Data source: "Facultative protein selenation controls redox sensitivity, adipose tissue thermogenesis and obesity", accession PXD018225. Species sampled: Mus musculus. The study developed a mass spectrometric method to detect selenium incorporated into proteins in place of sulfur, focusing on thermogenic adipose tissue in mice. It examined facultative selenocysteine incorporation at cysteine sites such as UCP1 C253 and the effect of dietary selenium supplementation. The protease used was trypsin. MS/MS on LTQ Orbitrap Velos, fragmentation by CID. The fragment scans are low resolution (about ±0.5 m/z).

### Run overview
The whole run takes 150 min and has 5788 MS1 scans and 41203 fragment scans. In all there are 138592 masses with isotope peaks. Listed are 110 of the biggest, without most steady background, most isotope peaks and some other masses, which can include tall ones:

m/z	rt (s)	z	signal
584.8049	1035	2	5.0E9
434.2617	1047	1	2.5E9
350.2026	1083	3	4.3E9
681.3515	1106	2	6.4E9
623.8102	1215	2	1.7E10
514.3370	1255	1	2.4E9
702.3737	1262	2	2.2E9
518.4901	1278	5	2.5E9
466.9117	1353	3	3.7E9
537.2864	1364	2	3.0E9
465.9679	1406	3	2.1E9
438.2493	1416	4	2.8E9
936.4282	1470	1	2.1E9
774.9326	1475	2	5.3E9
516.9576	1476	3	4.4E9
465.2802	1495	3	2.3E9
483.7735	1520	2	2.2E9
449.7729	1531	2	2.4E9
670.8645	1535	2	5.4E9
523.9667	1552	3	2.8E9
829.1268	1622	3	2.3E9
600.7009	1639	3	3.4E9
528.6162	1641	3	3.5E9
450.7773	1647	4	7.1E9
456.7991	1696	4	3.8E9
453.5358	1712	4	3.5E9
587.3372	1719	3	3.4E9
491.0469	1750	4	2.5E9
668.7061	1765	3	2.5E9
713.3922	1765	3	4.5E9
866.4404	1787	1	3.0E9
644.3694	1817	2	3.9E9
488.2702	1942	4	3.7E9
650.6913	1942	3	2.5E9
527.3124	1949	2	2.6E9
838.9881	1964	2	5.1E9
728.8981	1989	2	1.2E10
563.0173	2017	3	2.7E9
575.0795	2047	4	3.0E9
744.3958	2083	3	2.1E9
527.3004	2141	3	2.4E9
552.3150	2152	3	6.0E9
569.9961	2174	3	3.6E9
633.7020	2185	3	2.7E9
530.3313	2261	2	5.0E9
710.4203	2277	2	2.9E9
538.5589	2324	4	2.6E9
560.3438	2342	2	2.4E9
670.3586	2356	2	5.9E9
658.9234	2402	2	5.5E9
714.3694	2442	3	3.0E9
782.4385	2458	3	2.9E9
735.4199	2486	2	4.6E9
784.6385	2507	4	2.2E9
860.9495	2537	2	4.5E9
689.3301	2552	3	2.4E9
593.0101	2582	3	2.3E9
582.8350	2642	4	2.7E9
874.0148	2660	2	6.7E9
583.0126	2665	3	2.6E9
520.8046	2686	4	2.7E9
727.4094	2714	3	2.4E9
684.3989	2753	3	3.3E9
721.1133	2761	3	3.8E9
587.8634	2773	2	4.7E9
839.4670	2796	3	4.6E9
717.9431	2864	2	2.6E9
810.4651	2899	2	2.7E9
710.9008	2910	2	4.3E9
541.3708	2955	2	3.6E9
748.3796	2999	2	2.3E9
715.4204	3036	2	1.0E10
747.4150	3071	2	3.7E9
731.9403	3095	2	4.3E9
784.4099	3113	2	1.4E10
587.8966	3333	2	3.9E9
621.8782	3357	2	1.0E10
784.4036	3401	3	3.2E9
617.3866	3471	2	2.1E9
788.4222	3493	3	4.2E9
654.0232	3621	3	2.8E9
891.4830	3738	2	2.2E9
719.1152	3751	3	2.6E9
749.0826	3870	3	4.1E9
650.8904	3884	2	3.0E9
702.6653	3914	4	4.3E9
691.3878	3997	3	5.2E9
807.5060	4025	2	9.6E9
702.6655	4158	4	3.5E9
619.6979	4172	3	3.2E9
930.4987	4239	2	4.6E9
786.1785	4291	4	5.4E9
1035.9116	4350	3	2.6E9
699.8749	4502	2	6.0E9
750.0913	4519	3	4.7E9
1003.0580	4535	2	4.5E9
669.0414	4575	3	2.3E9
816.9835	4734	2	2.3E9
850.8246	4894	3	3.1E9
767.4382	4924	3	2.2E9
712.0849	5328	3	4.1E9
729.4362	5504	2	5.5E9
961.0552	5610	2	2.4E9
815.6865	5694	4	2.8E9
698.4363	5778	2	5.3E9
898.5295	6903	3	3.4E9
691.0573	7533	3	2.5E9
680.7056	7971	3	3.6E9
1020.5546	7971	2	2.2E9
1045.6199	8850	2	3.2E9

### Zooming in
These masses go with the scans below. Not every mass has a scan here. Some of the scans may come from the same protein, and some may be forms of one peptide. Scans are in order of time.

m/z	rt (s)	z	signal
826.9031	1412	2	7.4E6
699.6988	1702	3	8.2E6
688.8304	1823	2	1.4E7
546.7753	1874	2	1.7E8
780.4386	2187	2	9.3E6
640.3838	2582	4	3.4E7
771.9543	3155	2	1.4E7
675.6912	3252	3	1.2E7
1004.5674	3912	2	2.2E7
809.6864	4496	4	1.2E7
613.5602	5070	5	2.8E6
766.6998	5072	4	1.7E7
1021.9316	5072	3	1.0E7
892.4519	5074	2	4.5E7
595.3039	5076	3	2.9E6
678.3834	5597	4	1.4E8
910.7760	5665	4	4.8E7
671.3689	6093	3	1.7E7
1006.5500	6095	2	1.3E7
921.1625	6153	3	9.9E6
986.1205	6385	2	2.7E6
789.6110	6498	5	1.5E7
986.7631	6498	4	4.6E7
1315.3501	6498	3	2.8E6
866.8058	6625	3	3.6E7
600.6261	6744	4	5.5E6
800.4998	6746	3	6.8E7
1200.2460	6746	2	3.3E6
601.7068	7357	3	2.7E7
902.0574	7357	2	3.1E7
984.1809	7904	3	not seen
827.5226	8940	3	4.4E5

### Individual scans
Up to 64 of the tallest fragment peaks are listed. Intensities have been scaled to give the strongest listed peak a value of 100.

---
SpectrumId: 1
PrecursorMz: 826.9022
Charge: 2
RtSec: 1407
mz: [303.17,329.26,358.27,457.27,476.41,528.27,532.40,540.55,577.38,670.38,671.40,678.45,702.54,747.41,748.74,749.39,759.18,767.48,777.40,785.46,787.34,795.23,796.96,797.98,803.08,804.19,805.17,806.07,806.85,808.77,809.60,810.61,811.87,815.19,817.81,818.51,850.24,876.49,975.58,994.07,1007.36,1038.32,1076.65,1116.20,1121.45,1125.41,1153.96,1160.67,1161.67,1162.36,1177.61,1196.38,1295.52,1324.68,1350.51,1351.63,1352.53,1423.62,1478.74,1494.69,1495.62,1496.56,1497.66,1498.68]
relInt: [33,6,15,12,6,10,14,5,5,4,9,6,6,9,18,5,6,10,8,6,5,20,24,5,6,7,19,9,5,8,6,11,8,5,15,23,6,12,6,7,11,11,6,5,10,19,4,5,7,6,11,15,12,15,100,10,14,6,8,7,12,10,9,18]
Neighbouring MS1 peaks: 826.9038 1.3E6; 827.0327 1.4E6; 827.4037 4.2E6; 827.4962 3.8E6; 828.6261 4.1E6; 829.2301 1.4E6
Peak labels: 303.17 is y2+ +QR | 850.24 is y6+ | 476.41 is y7++ +T | 1038.32 is y8+ +S | 1125.41 is y9+ +S | 1196.38 is y10+ +A | 1295.52 is y11+ +V | 358.27 is b1+ +(+229.16)-Q | 457.27 is b2+ +V | 528.27 is b3+ +A | 702.54 is b5+ +SS | 1007.36 is b8+ +TGF | 1350.51 is b10+ +C(+125.05)D | 1478.74 is b11+ +Q | 785.46 is b6-H2O+ | 817.81 is parent-H2O++ | 1351.63 is b10+ iso1
First choice: (+229.16)-QVASSTGFC(+125.05)DQR
Est. probability: 99%
Alternatives: none close

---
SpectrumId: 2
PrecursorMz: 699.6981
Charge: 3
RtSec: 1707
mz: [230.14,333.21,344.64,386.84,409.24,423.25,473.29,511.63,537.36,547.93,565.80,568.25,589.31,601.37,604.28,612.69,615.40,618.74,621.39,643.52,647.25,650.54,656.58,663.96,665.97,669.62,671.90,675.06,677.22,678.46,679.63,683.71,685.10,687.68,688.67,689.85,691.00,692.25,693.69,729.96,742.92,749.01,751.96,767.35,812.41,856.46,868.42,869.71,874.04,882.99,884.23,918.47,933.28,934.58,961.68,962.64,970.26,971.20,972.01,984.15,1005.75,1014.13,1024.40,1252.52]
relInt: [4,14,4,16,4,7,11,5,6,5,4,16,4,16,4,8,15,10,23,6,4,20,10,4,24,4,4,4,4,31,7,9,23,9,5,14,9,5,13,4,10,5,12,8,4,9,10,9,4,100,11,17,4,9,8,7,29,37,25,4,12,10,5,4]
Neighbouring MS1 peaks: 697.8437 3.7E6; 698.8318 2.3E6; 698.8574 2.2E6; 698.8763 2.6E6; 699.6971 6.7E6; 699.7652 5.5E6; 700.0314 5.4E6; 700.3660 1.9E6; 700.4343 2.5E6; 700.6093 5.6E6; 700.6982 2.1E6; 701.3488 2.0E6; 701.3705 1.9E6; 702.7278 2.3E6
Peak labels: 333.21 is y3+ +ASR | 767.35 is y7+ | 868.42 is y8+ +T | 1024.40 is y10+ +GV | 1252.52 is y11+ +C(+125.05) | 423.25 is b3++ +(+229.16)-EK(+229.16)E | 537.36 is b4++ +C(+125.05) | 565.80 is b5++ +G | 615.40 is b6++ +V | 665.97 is b7++ +T | 751.96 is b9++ +AT | 882.99 is b11++ +FD | 918.47 is b12++ +A | 678.46 is y6-H2O+ | 742.92 is b9-H2O++ | 874.04 is b11-H2O++ | 693.69 is parent-H2O+++ | 679.63 is y6-H2O+ iso1
First choice: (+229.16)-EK(+229.16)EC(+125.05)GVTATFDASR
Est. probability: 99%
Alternatives: none close

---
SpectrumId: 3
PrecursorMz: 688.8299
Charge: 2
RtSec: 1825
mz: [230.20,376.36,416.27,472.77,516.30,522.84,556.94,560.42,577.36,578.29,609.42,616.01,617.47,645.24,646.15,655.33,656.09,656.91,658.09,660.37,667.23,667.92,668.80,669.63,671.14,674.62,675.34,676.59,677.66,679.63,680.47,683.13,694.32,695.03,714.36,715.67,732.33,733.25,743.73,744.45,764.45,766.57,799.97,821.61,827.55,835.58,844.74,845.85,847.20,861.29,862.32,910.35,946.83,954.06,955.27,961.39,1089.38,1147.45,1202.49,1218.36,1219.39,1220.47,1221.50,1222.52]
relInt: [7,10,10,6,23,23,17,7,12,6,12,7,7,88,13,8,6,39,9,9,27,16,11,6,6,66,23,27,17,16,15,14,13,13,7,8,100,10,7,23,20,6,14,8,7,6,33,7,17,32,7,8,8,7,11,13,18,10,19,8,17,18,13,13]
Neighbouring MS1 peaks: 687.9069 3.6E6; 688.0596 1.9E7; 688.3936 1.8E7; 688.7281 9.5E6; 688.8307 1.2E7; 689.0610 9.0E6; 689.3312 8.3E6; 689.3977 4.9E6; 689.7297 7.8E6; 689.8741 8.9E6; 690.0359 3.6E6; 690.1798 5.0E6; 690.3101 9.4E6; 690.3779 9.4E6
Peak labels: 516.30 is y3+ +C(+125.05)LR | 645.24 is y4+ +E | 847.20 is y6+ +SD | 961.39 is y7+ +N | 416.27 is b1+ +(+229.16)-W | 732.33 is b4+ +NSD | 861.29 is b5+ +E | 1089.38 is b6+ +C(+125.05) | 1202.49 is b7+ +L | 714.36 is b4-H2O+ | 679.63 is parent-H2O++ | 646.15 is y4+ iso1 | 733.25 is b4+ iso1 | 862.32 is b5+ iso1
First choice: (+229.16)-WNSDEC(+125.05)LR
Est. probability: 99%
Alternatives: none close

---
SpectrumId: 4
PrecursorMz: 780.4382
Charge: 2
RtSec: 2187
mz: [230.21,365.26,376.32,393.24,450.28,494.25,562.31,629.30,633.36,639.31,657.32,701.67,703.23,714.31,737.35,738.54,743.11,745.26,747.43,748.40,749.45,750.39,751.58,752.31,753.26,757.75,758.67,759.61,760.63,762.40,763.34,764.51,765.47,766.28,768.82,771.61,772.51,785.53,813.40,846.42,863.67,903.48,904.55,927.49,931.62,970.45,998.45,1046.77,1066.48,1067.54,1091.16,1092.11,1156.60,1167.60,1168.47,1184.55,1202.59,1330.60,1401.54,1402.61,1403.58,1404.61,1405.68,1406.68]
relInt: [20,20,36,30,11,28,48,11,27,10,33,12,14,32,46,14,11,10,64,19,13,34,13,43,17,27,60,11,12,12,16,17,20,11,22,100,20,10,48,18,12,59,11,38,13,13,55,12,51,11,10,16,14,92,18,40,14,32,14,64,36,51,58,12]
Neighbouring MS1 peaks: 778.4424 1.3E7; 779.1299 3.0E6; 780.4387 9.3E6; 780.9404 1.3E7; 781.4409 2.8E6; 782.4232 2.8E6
Peak labels: 376.32 is y1+ +K(+229.16) | 562.31 is y2+ +W | 633.36 is y3+ +A | 747.43 is y4+ +N | 846.42 is y5+ +V | 903.48 is y6+ +G | 1066.48 is y7+ +Y | 1167.60 is y8+ +T | 393.24 is b1+ +(+229.16)-Y | 494.25 is b2+ +T | 657.32 is b3+ +Y | 714.31 is b4+ +G | 813.40 is b5+ +V | 927.49 is b6+ +N | 998.45 is b7+ +A | 1184.55 is b8+ +W | 639.31 is b3-H2O+ | 365.26 is a1+ | 629.30 is a3+ | 970.45 is a7+ | 1156.60 is a8+ | 771.61 is parent-H2O++ | 748.40 is y4+ iso1 | 904.55 is y6+ iso1 | 1067.54 is y7+ iso1 | 1168.47 is y8+ iso1
First choice: (+229.16)-YTYGVNAWK(+229.16)
Est. probability: 99%
Alternatives: none close

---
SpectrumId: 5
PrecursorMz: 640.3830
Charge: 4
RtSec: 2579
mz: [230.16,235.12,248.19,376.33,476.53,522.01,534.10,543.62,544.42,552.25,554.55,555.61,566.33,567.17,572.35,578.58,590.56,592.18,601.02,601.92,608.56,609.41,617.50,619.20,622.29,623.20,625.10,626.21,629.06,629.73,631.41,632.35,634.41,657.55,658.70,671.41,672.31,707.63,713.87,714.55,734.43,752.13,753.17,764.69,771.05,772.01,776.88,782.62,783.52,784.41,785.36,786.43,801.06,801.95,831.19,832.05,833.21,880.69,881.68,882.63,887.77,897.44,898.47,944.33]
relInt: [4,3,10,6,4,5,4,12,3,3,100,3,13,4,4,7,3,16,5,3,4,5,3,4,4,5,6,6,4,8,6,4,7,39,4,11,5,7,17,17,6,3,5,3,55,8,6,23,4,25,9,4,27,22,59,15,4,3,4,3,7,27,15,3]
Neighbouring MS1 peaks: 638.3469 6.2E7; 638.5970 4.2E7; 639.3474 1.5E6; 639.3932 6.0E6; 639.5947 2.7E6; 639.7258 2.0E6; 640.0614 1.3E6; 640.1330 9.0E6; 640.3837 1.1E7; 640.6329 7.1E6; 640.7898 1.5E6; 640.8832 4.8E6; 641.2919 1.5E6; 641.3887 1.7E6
Peak labels: 671.41 is y5+ | 566.33 is y9++ | 657.55 is b9++ | 713.87 is b10++ +I | 592.18 is y15+++ or b13+++ | 784.41 is y6+ or b4+ | 672.31 is y5+ iso1
First choice: (+229.16)-C(+125.05)GIRTSDIIILPHIILNRR at M+1
Est. probability: 45%
Alternatives: none close

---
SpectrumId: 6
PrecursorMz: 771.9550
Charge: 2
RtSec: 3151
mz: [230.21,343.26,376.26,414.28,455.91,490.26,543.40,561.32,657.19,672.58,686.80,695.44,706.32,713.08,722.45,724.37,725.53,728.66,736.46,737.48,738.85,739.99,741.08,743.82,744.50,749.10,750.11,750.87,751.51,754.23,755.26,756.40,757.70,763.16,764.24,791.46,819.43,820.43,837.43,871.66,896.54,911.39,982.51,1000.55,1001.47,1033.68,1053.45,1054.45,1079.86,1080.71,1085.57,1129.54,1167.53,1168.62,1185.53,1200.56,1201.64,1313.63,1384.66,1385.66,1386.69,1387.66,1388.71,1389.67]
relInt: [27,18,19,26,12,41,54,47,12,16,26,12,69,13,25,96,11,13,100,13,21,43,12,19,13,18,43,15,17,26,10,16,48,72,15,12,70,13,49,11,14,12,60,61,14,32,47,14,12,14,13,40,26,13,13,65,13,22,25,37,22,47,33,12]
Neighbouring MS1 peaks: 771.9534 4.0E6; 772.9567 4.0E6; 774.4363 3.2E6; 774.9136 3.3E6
Peak labels: 376.26 is y1+ +K(+229.16) | 490.26 is y2+ +N | 561.32 is y3+ +A | 724.37 is y4+ +Y | 837.43 is y5+ +L | 1000.55 is y6+ +Y | 1129.54 is y7+ +E | 1200.56 is y8+ +A | 343.26 is b1+ +(+229.16)-L | 414.28 is b2+ +A | 543.40 is b3+ +E | 706.32 is b4+ +Y | 819.43 is b5+ +L | 982.51 is b6+ +Y | 1053.45 is b7+ +A | 1167.53 is b8+ +N | 791.46 is a5+ | 763.16 is parent-H2O++ | 725.53 is y4+ iso1 | 1001.47 is y6+ iso1 | 1054.45 is b7+ iso1 | 1168.62 is b8+ iso1 | 1201.64 is y8+ iso1
First choice: (+229.16)-LAEYLYANK(+229.16)
Est. probability: 99%
Alternatives: none close

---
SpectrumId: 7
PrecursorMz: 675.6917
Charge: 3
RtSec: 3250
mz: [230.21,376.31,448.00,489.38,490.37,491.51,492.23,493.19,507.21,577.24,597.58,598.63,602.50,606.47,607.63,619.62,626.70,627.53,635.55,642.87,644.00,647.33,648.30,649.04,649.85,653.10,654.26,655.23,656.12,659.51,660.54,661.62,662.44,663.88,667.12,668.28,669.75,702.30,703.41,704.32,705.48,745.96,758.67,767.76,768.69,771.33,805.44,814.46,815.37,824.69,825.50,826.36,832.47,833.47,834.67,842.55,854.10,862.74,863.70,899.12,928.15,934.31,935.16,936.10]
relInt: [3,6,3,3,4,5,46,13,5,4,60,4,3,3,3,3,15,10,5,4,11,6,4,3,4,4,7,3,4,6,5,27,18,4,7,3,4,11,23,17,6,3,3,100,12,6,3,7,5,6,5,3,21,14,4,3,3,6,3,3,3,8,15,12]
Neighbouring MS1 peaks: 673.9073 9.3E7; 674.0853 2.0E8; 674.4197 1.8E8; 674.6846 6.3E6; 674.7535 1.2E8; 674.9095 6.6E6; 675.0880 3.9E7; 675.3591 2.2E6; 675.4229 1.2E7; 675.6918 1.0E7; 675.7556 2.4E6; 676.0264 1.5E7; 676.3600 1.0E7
Peak labels: 376.31 is y1+ +K(+229.16) | 507.21 is y2+ +M | 606.47 is y3+ +V | 703.41 is y4+ +P | 832.47 is y5+ +E | 767.76 is y11++ | 492.23 is b2+ +(+229.16)-FD | 597.58 is b8++ | 814.46 is y5-H2O+ | 661.62 is y9++ or b9++ | 493.19 is b2+ iso1 | 815.37 is y5-H2O+ iso1 | 833.47 is y5+ iso1
First choice: (+229.16)-FDPDRFADEPVMK(+229.16)
Est. probability: 99%
Alternatives: none close

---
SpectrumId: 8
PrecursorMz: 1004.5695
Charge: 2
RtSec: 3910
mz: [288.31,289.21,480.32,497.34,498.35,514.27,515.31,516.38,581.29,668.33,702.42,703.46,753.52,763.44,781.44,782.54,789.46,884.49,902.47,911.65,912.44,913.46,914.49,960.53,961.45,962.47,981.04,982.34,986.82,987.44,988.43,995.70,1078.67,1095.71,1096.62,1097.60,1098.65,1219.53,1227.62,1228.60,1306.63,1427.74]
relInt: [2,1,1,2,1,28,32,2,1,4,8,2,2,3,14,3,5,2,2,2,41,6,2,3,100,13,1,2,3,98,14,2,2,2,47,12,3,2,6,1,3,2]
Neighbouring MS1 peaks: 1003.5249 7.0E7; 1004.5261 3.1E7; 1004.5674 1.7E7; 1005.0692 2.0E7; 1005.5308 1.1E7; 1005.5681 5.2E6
Peak labels: 702.42 is y4+ | 789.46 is y5+ +S | 902.47 is y6+ +L | 1096.62 is y8+ +PP | 1227.62 is y9+ +M | 1427.74 is y11+ +SL | 581.29 is b3+ +(+229.16)-SYT | 668.33 is b4+ +S | 781.44 is b5+ +L | 912.44 is b6+ +M | 1219.53 is b9+ +PPL | 1306.63 is b10+ +S | 1078.67 is y8-H2O+ | 763.44 is b5-H2O+ | 995.70 is parent-H2O++ | 703.46 is y4+ iso1 | 782.54 is b5+ iso1 | 913.46 is b6+ iso1 | 1097.60 is y8+ iso1 | 1228.60 is y9+ iso1
First choice: (+229.16)-SYTSLMPPLSPQTK(+229.16)
Est. probability: 99%
Alternatives: none close

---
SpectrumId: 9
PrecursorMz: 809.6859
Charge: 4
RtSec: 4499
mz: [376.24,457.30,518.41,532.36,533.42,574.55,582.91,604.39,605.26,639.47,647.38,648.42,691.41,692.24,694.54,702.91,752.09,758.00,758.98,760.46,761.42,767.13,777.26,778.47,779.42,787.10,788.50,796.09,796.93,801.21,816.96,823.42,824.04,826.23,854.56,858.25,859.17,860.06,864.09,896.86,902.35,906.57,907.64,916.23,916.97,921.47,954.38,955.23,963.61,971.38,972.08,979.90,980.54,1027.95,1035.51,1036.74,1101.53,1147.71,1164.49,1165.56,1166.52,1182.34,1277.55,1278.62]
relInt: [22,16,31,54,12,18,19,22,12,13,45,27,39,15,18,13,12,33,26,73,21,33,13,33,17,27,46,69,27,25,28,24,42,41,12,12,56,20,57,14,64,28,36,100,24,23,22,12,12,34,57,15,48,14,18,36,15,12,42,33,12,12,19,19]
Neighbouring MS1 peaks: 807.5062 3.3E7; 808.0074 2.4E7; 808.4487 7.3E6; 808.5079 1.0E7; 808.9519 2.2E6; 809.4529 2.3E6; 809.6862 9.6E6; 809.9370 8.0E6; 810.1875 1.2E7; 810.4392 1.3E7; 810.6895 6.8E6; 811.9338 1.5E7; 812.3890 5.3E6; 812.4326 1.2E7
Peak labels: 376.24 is y1+ +K(+229.16) | 532.36 is y3+ +GV | 647.38 is y4+ +D | 760.46 is y5+ +I | 1147.71 is y8+ +HHI | 574.55 is y8++ | 702.91 is y10++ +QE | 767.13 is y11++ +Q | 823.42 is y12++ +L | 859.17 is y13++ +A | 916.23 is y14++ +N | 1036.74 is y16++ +LQ | 457.30 is b2+ +(+229.16)-VQ | 604.39 is b3+ +F | 691.41 is b4+ +S | 778.47 is b5+ +S | 906.57 is b6+ +Q | 1035.51 is b7+ +E | 1164.49 is b8+ +E | 1277.55 is b9+ +L | 796.09 is b12++ +QNA | 916.97 is b14++ +LQ | 1182.34 is b18++ | 788.50 is b18+++ | 826.23 is b19+++ +I | 864.09 is b20+++ +I | 902.35 is b21+++ +D | 787.10 is b12-H2O++ | 533.42 is y3+ iso1 | 692.24 is b4+ iso1 | 779.42 is b5+ iso1 | 1165.56 is b8+ iso1 | 1278.62 is b9+ iso1
First choice: (+229.16)-VQFSSQEELQNALQQEHHIIDGVK(+229.16)
Est. probability: 99%
Alternatives: none close

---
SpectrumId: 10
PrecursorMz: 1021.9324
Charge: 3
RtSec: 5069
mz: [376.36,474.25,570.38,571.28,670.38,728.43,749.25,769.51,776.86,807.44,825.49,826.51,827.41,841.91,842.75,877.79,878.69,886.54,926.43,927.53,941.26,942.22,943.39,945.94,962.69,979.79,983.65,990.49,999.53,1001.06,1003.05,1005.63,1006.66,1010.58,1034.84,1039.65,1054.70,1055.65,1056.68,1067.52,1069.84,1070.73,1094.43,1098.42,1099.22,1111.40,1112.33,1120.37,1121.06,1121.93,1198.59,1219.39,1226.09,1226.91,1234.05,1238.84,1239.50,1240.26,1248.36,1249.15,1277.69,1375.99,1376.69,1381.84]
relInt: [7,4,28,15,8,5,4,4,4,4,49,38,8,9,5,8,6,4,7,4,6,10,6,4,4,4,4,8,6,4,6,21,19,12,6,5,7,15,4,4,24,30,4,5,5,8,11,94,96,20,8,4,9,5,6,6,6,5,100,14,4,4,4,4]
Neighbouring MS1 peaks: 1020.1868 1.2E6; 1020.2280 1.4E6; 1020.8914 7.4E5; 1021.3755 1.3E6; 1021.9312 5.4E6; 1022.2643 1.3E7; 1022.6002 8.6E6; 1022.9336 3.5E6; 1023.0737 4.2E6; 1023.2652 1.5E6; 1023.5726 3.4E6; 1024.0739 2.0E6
Peak labels: 376.36 is y1+ +K(+229.16) | 570.38 is y3+ +PP | 728.43 is y5+ +GT | 825.49 is y6+ +P | 1054.70 is y9+ +GAT | 1381.84 is y12+ +AQQ | 841.91 is b11++ | 877.79 is b12++ +A | 1005.63 is b14++ +QQ | 1069.84 is b16++ +GA | 1120.37 is b17++ +T | 807.44 is y6-H2O+
First choice: (+229.16)-SPK(+229.16)PLLTGLMWAQQGATPGTPPK(+229.16)
Est. probability: 99%
Alternatives: none close

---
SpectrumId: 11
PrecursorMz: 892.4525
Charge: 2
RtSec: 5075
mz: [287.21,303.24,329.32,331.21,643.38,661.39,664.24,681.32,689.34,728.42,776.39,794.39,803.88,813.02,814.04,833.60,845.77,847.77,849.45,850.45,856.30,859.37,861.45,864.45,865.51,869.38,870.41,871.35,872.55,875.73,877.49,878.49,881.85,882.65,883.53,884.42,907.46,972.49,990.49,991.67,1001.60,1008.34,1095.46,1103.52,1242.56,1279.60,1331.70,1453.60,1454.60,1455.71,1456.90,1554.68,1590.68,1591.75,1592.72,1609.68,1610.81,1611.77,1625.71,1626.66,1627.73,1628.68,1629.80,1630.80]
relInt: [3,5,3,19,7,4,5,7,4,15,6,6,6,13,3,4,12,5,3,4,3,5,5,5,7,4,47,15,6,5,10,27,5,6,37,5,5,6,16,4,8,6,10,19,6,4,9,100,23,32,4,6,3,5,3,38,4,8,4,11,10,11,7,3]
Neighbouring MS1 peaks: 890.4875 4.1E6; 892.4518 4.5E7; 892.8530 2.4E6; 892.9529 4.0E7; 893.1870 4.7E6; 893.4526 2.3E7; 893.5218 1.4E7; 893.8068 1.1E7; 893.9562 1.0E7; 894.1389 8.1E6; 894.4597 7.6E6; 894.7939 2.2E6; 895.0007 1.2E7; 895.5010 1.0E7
Peak labels: 681.32 is y4+ | 794.39 is y5+ +L | 907.46 is y6+ +L | 1008.34 is y7+ +T | 1095.46 is y8+ +S | 1242.56 is y9+ +F | 1453.60 is y11+ +PN | 331.21 is b1+ +(+229.16)-T | 689.34 is b4+ +PNF | 877.49 is b6+ +ST | 990.49 is b7+ +L | 1103.52 is b8+ +L | 1331.70 is b9+ +C(+125.05) | 1609.68 is b11+ +YD | 664.24 is y4-NH3+ | 859.37 is b6-H2O+ | 972.49 is b7-H2O+ | 1591.75 is b11-H2O+ | 303.24 is a1+ | 661.39 is a4+ | 849.45 is a6+ | 883.53 is parent-H2O++ | 991.67 is b7+ iso1 | 1454.60 is y11+ iso1 | 1610.81 is b11+ iso1
First choice: (+229.16)-TPNFSTLLC(+125.05)YDR
Est. probability: 99%
Alternatives: none close

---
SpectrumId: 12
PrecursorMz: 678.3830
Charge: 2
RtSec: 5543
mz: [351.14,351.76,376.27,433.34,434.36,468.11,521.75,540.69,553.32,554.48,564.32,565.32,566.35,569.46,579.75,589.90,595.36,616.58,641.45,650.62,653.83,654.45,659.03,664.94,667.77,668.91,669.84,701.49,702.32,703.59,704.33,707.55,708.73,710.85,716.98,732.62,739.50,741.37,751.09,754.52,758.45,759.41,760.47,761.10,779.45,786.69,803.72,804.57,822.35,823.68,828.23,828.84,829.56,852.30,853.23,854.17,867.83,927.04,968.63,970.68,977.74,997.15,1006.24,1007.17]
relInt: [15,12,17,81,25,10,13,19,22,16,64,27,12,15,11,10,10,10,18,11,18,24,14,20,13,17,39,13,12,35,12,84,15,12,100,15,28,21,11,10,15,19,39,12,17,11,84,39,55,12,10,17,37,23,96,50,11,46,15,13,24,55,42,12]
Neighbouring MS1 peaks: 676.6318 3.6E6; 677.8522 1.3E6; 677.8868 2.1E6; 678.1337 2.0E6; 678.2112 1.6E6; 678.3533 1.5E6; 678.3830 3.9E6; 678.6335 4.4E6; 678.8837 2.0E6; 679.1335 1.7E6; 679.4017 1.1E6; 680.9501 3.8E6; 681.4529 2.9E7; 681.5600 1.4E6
Peak labels: -
First choice: unknown

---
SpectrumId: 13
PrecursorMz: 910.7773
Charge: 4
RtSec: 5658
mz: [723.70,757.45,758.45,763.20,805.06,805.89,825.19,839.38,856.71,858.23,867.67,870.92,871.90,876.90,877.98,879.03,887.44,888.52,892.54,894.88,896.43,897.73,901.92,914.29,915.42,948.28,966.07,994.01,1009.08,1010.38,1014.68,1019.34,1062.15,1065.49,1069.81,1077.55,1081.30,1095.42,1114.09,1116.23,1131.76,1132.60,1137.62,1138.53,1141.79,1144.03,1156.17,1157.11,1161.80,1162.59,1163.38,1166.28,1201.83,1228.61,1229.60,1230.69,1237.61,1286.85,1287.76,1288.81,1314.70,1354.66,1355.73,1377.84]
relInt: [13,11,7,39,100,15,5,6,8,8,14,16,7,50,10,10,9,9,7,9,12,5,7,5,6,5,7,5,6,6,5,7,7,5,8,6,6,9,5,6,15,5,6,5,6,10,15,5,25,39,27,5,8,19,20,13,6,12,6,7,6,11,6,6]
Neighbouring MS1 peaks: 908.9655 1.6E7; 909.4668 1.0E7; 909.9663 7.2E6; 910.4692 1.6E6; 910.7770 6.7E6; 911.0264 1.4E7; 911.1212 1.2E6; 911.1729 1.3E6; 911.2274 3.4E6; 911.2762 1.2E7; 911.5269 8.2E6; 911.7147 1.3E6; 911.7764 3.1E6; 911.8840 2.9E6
Peak labels: 1228.61 is y11+ | 1144.03 is y16++ | 763.20 is y16+++ | 757.45 is b5+ | 1354.66 is b11+ | 723.70 is b14+++ +K(+229.16)VK(+229.16) | 805.06 is b16+++ +ED | 876.90 is b18+++ +SQ | 1156.17 is b26+++ | 896.43 is y8-H2O+ | 1355.73 is b11+ iso1
First choice: (+229.16)-QTQAVLQAVADK(+229.16)VK(+229.16)EDSQVPATQTLQR
Est. probability: 85%
Alternatives: none close

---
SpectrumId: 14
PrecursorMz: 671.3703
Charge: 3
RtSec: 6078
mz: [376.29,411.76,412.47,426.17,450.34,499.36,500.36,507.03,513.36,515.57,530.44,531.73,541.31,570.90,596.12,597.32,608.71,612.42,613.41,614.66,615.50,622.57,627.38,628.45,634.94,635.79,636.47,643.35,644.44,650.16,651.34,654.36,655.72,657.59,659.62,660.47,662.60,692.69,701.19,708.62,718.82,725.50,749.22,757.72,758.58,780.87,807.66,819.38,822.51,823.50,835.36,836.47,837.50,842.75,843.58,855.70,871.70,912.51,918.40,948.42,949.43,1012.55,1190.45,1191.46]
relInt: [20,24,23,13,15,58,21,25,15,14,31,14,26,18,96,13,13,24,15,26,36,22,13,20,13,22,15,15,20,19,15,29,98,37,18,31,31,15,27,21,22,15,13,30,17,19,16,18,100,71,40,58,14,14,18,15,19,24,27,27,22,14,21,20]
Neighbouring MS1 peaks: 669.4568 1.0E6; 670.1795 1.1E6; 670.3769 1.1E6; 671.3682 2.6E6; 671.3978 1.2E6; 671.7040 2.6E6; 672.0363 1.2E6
Peak labels: 499.36 is y4+ | 612.42 is y5+ +L | 725.50 is y6+ +I | 822.51 is y7+ +P | 411.76 is y7++ | 654.36 is y11++ | 835.36 is b4+ | 948.42 is b5+ +L | 596.12 is b7++ +NQ | 644.44 is b8++ +P | 500.36 is y4+ iso1
First choice: (+229.16)-FC(+125.05)TELNQPILPNIR
Est. probability: 99%
Alternatives: none close

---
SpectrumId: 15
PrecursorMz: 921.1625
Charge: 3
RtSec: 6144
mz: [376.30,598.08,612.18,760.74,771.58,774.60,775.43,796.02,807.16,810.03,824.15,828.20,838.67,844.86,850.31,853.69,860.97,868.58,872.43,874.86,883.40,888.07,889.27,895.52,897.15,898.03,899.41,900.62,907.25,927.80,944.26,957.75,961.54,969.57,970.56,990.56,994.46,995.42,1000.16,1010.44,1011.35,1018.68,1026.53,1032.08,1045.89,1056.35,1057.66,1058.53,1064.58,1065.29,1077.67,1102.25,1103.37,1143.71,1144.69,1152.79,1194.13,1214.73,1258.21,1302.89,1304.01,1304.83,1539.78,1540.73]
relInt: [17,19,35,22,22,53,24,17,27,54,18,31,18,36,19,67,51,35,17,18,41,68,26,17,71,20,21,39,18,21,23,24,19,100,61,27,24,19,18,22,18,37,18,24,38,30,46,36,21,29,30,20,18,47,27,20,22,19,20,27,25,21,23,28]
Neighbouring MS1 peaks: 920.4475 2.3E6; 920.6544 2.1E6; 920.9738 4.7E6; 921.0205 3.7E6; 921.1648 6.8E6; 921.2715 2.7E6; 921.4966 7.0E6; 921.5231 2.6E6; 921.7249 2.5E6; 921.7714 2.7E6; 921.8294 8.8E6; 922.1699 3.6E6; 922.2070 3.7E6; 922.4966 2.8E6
Peak labels: 872.43 is y8+ | 969.57 is y9+ +P | 1143.71 is y11+ +SS | 1214.73 is y12+ +A | 1539.78 is y14+ +PC(+125.05) | 990.56 is y17++ +VIC(+125.05) | 994.46 is b7+ | 612.18 is b8++ +C(+125.05) | 774.60 is b10++ +PC(+125.05) | 810.03 is b11++ +A | 853.69 is b12++ +S | 897.15 is b13++ +S | 1010.44 is b15++ +PE | 1045.89 is b16++ +A | 1102.25 is b17++ +L | 1152.79 is b18++ +T | 888.07 is b13-H2O++ | 970.56 is y9+ iso1 | 1144.69 is y11+ iso1 | 1540.73 is y14+ iso1
First choice: (+229.16)-GLRPEVIC(+125.05)PC(+125.05)ASSPEALTVAIR
Est. probability: 99%
Alternatives: none close

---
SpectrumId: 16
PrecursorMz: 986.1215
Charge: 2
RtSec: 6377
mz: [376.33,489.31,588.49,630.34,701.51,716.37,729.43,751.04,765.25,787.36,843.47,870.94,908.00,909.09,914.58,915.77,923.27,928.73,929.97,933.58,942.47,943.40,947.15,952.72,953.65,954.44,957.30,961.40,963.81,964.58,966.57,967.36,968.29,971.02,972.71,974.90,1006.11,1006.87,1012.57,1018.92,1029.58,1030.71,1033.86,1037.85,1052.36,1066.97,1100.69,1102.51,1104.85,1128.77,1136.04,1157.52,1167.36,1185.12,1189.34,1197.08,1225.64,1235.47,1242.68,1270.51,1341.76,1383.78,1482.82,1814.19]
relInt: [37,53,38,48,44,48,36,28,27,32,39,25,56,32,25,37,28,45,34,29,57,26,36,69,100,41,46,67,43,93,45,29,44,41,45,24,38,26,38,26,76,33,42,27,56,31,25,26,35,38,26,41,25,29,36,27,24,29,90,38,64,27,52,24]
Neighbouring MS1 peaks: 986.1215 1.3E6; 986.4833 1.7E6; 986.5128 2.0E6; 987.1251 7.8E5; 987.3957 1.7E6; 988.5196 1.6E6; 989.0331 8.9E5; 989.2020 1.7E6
Peak labels: 376.33 is y1+ +K(+229.16) | 489.31 is y2+ +I | 588.49 is y3+ +V | 701.51 is y4+ +L | 942.47 is y6+ +QI | 1128.77 is y8+ +AD | 1242.68 is y9+ +N | 1341.76 is y10+ +V | 630.34 is b4+ | 729.43 is b5+ +V | 843.47 is b6+ +N | 914.58 is b7+ +A | 1029.58 is b8+ +D | 1157.52 is b9+ +Q | 1383.78 is b11+ +IL | 1482.82 is b12+ +V | 1225.64 is y9-NH3+ | 943.40 is y6+ iso1 | 1030.71 is b8+ iso1
First choice: (+229.16)-LSTVVNADQILVIK(+229.16)
Est. probability: 99%
Alternatives: none close

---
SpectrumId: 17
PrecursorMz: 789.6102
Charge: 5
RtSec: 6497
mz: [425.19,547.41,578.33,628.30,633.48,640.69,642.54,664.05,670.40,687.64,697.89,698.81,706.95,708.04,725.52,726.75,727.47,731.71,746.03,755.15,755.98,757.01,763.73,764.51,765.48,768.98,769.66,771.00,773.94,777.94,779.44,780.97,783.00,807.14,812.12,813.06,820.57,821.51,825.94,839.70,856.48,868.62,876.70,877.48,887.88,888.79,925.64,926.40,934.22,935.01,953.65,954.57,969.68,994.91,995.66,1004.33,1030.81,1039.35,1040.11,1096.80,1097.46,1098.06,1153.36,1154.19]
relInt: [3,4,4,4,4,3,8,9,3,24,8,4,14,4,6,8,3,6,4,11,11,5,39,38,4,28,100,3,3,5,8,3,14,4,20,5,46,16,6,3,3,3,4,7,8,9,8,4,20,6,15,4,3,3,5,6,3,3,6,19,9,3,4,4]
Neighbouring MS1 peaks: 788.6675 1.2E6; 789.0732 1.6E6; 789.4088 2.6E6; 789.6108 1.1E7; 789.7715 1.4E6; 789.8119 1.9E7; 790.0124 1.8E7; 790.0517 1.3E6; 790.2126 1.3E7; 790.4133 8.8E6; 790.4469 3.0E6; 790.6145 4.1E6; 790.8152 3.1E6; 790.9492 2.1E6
Peak labels: 642.54 is y8++ | 706.95 is y9++ +E | 763.73 is y10++ +N | 820.57 is y11++ +L | 934.22 is y13++ +NL | 783.00 is b12++ | 953.65 is b15++ +PDE | 1096.80 is b18++ +TAN
First choice: (+229.16)-IELTLTELHDGLPDETANLLNEQNC(+125.05)VSHNK(+229.16)
Est. probability: 99%
Alternatives: none close

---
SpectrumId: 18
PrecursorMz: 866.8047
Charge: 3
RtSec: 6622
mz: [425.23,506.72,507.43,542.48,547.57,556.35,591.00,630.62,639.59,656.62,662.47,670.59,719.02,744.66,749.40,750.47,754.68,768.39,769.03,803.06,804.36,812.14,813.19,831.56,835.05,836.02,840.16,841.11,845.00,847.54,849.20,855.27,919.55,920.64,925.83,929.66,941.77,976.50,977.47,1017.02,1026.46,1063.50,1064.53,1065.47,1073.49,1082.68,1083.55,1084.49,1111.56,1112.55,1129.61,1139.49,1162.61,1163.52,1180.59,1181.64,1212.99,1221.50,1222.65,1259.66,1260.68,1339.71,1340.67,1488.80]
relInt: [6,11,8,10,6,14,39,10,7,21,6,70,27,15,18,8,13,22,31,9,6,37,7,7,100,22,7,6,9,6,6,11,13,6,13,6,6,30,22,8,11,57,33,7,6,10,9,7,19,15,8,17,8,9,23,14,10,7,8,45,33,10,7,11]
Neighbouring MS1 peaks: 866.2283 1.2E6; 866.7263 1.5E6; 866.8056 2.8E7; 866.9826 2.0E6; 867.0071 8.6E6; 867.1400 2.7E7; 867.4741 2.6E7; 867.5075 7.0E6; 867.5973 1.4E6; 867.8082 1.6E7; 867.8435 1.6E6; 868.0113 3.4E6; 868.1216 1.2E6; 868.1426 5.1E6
Peak labels: 662.47 is y5+ | 749.40 is y6+ +S | 919.55 is y8+ +GL | 976.50 is y9+ +G | 1063.50 is y10+ +S | 1162.61 is y11+ +V | 1259.66 is y12+ +P | 630.62 is y12++ | 744.66 is y13++ +C(+125.05) | 506.72 is b7++ | 1111.56 is b8+ +V | 556.35 is b8++ | 1339.71 is b9+ +C(+125.05) | 670.59 is b9++ | 719.02 is b10++ +P | 768.39 is b11++ +V | 812.14 is b12++ +S | 925.83 is b15++ +GGL | 1026.46 is b17++ +SN | 1082.68 is b18++ +L | 1139.49 is b19++ +L | 1212.99 is b20++ +F | 803.06 is b12-H2O++ | 831.56 is b13-H2O++ | 1017.02 is b17-H2O++ | 1073.49 is b18-H2O++ | 750.47 is y6+ iso1 | 920.64 is y8+ iso1 | 977.47 is y9+ iso1 | 1064.53 is y10+ iso1 | 1112.55 is b8+ iso1 | 1260.68 is y12+ iso1 | 1340.67 is b9+ iso1
First choice: (+229.16)-ARPEELSVC(+125.05)PVSGGLSNLLFR
Est. probability: 99%
Alternatives: none close

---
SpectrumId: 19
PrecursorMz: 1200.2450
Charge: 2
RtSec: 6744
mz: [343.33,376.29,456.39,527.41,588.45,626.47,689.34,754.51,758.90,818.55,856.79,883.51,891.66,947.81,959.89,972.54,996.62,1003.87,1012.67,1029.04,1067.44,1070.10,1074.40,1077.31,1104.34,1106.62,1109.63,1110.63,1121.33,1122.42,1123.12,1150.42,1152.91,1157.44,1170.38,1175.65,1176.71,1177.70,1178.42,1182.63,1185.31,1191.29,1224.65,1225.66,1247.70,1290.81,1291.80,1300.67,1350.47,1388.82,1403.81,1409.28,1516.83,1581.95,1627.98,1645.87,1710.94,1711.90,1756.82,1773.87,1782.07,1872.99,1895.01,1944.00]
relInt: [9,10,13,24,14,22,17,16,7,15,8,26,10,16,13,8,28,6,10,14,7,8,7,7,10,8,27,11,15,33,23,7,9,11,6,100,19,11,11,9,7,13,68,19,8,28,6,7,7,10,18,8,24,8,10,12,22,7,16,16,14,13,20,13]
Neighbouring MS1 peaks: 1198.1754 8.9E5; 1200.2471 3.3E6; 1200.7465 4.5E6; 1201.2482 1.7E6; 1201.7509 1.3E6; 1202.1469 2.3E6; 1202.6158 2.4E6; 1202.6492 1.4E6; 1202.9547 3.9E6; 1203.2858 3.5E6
Peak labels: 376.29 is y1+ +K(+229.16) | 689.34 is y4+ +ALE | 818.55 is y5+ +E | 1175.65 is y6+ +K(+229.16) | 1290.81 is y7+ +D | 1403.81 is y8+ +L | 1516.83 is y9+ +L | 758.90 is y9++ | 1645.87 is y10+ +E | 1773.87 is y11+ +Q | 1872.99 is y12+ +V | 1944.00 is y13+ +A | 972.54 is y13++ | 1029.04 is y14++ +L | 343.33 is b1+ +(+229.16)-L | 456.39 is b2+ +L | 527.41 is b3+ +A | 626.47 is b4+ +V | 754.51 is b5+ +Q | 883.51 is b6+ +E | 996.62 is b7+ +L | 1109.63 is b8+ +L | 1224.65 is b9+ +D | 1581.95 is b10+ +K(+229.16) | 1710.94 is b11+ +E | 1782.07 is b12+ +A | 891.66 is b12++ | 1895.01 is b13+ +L | 1012.67 is b14++ +E | 1627.98 is y10-H2O+ | 1191.29 is parent-H2O++ | 1110.63 is b8+ iso1 | 1176.71 is y6+ iso1 | 1225.66 is b9+ iso1 | 1291.80 is y7+ iso1 | 1711.90 is b11+ iso1
First choice: (+229.16)-LLAVQELLDK(+229.16)EALEK(+229.16)
Est. probability: 99%
Alternatives: none close

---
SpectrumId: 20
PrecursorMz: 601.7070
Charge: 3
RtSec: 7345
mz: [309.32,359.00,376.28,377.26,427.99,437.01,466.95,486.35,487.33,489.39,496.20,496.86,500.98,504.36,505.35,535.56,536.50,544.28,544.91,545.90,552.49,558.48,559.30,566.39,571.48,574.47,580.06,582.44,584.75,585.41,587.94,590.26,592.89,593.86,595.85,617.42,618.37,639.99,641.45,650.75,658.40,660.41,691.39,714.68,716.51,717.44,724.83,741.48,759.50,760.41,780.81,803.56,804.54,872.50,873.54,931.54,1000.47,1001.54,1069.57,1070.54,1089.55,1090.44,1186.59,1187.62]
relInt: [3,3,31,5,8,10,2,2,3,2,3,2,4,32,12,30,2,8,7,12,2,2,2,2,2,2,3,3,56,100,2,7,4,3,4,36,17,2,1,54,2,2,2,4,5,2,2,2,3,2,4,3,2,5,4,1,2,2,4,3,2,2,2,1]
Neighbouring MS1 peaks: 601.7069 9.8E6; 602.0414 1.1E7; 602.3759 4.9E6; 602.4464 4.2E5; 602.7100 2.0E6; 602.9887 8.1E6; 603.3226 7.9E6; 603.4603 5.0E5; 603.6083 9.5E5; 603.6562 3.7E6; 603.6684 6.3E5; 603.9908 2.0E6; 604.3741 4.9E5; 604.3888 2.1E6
Peak labels: 376.28 is y1+ +K(+229.16) | 504.36 is y2+ +Q | 617.42 is y3+ +L | 309.32 is y3++ | 716.51 is y4+ +V | 803.56 is y5+ +S | 931.54 is y6+ +Q | 658.40 is b4+ | 759.50 is b5+ +T | 872.50 is b6+ +I | 437.01 is b6++ | 1000.47 is b7+ +Q | 500.98 is b7++ | 544.28 is b8++ +S | 650.75 is b10++ +VL | 487.33 is y2-NH3+ | 1069.57 is b8-H2O+ | 535.56 is b8-H2O++ | 584.75 is b9-H2O++ | 377.26 is y1+ iso1 | 505.35 is y2+ iso1 | 618.37 is y3+ iso1 | 717.44 is y4+ iso1
First choice: (+229.16)-SVLETIQSVLQK(+229.16)
Est. probability: 99%
Alternatives: none close

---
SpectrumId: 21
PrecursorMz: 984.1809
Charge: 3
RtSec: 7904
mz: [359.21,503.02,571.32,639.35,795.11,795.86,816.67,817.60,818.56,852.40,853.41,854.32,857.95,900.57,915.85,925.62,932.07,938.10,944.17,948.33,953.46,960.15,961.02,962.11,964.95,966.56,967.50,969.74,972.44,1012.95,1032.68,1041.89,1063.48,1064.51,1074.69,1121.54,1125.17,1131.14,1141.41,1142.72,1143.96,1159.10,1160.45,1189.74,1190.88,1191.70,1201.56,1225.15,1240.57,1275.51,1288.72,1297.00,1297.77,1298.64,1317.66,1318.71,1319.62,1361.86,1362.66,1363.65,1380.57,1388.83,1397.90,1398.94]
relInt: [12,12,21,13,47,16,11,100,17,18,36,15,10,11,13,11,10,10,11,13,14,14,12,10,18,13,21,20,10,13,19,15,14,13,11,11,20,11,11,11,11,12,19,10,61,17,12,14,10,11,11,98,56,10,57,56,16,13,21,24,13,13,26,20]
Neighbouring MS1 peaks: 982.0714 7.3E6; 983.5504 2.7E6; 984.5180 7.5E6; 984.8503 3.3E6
Peak labels: 1121.54 is y10+ | 1317.66 is y12+ +PV | 795.11 is y14++ +RD | 852.40 is y15++ +D | 1141.41 is y20++ | 1190.88 is y21++ +V | 1297.00 is y23++ +PD | 359.21 is b1+ +(+229.16)-E | 571.32 is b3+ +PD | 1063.48 is b7+ | 1362.66 is b10+ +ALD | 817.60 is b12++ +RD | 915.85 is b14++ +PV | 1032.68 is b16++ +AY | 1160.45 is b19++ +AIA | 1288.72 is b21++ +EQ | 1388.83 is b23++ +LS | 1318.71 is y12+ iso1
First choice: (+229.16)-EPDVMVYALDRDPVAYAIAEQLSR
Est. probability: 99%
Alternatives: none close

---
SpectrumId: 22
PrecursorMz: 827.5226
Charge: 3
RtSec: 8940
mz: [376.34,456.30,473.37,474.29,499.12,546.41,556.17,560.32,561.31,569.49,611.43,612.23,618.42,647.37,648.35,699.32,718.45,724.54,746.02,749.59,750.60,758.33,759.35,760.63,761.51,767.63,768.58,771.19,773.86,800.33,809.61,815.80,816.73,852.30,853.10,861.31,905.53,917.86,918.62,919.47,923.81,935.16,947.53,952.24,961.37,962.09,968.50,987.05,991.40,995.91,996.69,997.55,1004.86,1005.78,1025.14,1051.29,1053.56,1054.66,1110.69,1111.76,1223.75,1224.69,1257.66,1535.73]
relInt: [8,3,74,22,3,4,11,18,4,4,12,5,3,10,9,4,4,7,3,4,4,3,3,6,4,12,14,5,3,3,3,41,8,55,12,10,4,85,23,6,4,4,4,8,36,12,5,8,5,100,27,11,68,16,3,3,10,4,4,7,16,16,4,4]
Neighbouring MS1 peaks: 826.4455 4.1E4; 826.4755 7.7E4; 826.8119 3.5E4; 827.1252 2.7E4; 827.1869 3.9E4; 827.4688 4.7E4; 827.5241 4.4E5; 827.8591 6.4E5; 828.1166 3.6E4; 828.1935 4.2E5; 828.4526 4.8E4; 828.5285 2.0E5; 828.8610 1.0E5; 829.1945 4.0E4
Peak labels: 376.34 is y1+ +K(+229.16) | 473.37 is y2+ +P | 560.32 is y3+ +S | 647.37 is y4+ +S | 1257.66 is y9+ | 569.49 is b3+ +(+229.16)-IIL | 1110.69 is b8+ | 1223.75 is b9+ +L | 861.31 is b13++ | 917.86 is b14++ +L | 961.37 is b15++ +S | 1004.86 is b16++ +S | 1053.56 is b17++ +P | 947.53 is y15-H2O++ | 852.30 is b13-H2O++ | 952.24 is b15-H2O++ | 995.91 is b16-H2O++ | 474.29 is y2+ iso1 | 561.31 is y3+ iso1
First choice: (+229.16)-IILPSLMLLPLTWLSSPK(+229.16)
Est. probability: 99%
Alternatives: none close

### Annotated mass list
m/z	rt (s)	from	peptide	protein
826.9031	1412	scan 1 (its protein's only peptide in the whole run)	(+229.16)-QVASSTGFC(+125.05)DQR	Dmd (rests on one peptide)
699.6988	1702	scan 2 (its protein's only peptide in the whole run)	(+229.16)-EK(+229.16)EC(+125.05)GVTATFDASR	Numb (rests on one peptide)
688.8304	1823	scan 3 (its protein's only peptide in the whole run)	(+229.16)-WNSDEC(+125.05)LR	Bmpr1a (rests on one peptide)
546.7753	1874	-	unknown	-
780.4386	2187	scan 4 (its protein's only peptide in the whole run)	(+229.16)-YTYGVNAWK(+229.16)	Zmym2 (rests on one peptide)
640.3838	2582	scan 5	(+229.16)-C(+125.05)GIRTSDIIILPHIILNRR at M+1 (only a guess)	Cnnm2, if the peptide is right
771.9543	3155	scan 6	(+229.16)-LAEYLYANK(+229.16)	Me2
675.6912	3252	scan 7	(+229.16)-FDPDRFADEPVMK(+229.16)	Cyp20a1
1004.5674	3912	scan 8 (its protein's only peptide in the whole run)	(+229.16)-SYTSLMPPLSPQTK(+229.16)	Raph1 (rests on one peptide)
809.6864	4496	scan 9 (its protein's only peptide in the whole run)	(+229.16)-VQFSSQEELQNALQQEHHIIDGVK(+229.16)	Slirp (rests on one peptide)
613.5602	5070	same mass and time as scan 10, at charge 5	(+229.16)-SPK(+229.16)PLLTGLMWAQQGATPGTPPK(+229.16)	Mogs
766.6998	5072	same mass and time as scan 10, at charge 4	(+229.16)-SPK(+229.16)PLLTGLMWAQQGATPGTPPK(+229.16)	Mogs
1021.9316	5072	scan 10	(+229.16)-SPK(+229.16)PLLTGLMWAQQGATPGTPPK(+229.16)	Mogs
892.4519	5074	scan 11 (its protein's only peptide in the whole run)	(+229.16)-TPNFSTLLC(+125.05)YDR	Thoc2 (rests on one peptide)
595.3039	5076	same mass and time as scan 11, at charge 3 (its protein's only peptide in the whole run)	(+229.16)-TPNFSTLLC(+125.05)YDR	Thoc2 (rests on one peptide)
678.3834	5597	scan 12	unknown	-
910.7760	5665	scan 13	(+229.16)-QTQAVLQAVADK(+229.16)VK(+229.16)EDSQVPATQTLQR	Akap12
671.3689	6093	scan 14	(+229.16)-FC(+125.05)TELNQPILPNIR	Eepd1
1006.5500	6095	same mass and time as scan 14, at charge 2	(+229.16)-FC(+125.05)TELNQPILPNIR	Eepd1
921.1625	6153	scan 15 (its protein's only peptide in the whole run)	(+229.16)-GLRPEVIC(+125.05)PC(+125.05)ASSPEALTVAIR	Dip2a (rests on one peptide)
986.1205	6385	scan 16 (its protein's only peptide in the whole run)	(+229.16)-LSTVVNADQILVIK(+229.16)	Abcb6 (rests on one peptide)
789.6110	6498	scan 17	(+229.16)-IELTLTELHDGLPDETANLLNEQNC(+125.05)VSHNK(+229.16)	Cnnm2
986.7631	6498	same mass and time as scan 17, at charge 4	(+229.16)-IELTLTELHDGLPDETANLLNEQNC(+125.05)VSHNK(+229.16)	Cnnm2
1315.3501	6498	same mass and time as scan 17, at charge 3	(+229.16)-IELTLTELHDGLPDETANLLNEQNC(+125.05)VSHNK(+229.16)	Cnnm2
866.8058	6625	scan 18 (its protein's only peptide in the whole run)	(+229.16)-ARPEELSVC(+125.05)PVSGGLSNLLFR	Chkb (rests on one peptide)
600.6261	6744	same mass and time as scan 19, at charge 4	(+229.16)-LLAVQELLDK(+229.16)EALEK(+229.16)	Eepd1
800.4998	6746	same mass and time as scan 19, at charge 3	(+229.16)-LLAVQELLDK(+229.16)EALEK(+229.16)	Eepd1
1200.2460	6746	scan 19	(+229.16)-LLAVQELLDK(+229.16)EALEK(+229.16)	Eepd1
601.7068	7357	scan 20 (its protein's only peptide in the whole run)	(+229.16)-SVLETIQSVLQK(+229.16)	Aqp7 (rests on one peptide)
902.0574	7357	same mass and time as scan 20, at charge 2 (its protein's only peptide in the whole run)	(+229.16)-SVLETIQSVLQK(+229.16)	Aqp7 (rests on one peptide)
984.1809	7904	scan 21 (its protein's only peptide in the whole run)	(+229.16)-EPDVMVYALDRDPVAYAIAEQLSR	Mettl15 (rests on one peptide)
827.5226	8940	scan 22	(+229.16)-IILPSLMLLPLTWLSSPK(+229.16)	Mtnd4

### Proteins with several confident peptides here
- Scans 14 and 19: 2 peptides of Endonuclease/exonuclease/phosphatase family domain-containing protein 1 (Eepd1, Q3TGW2). These scans cover residues 296-324 of its 569 residues.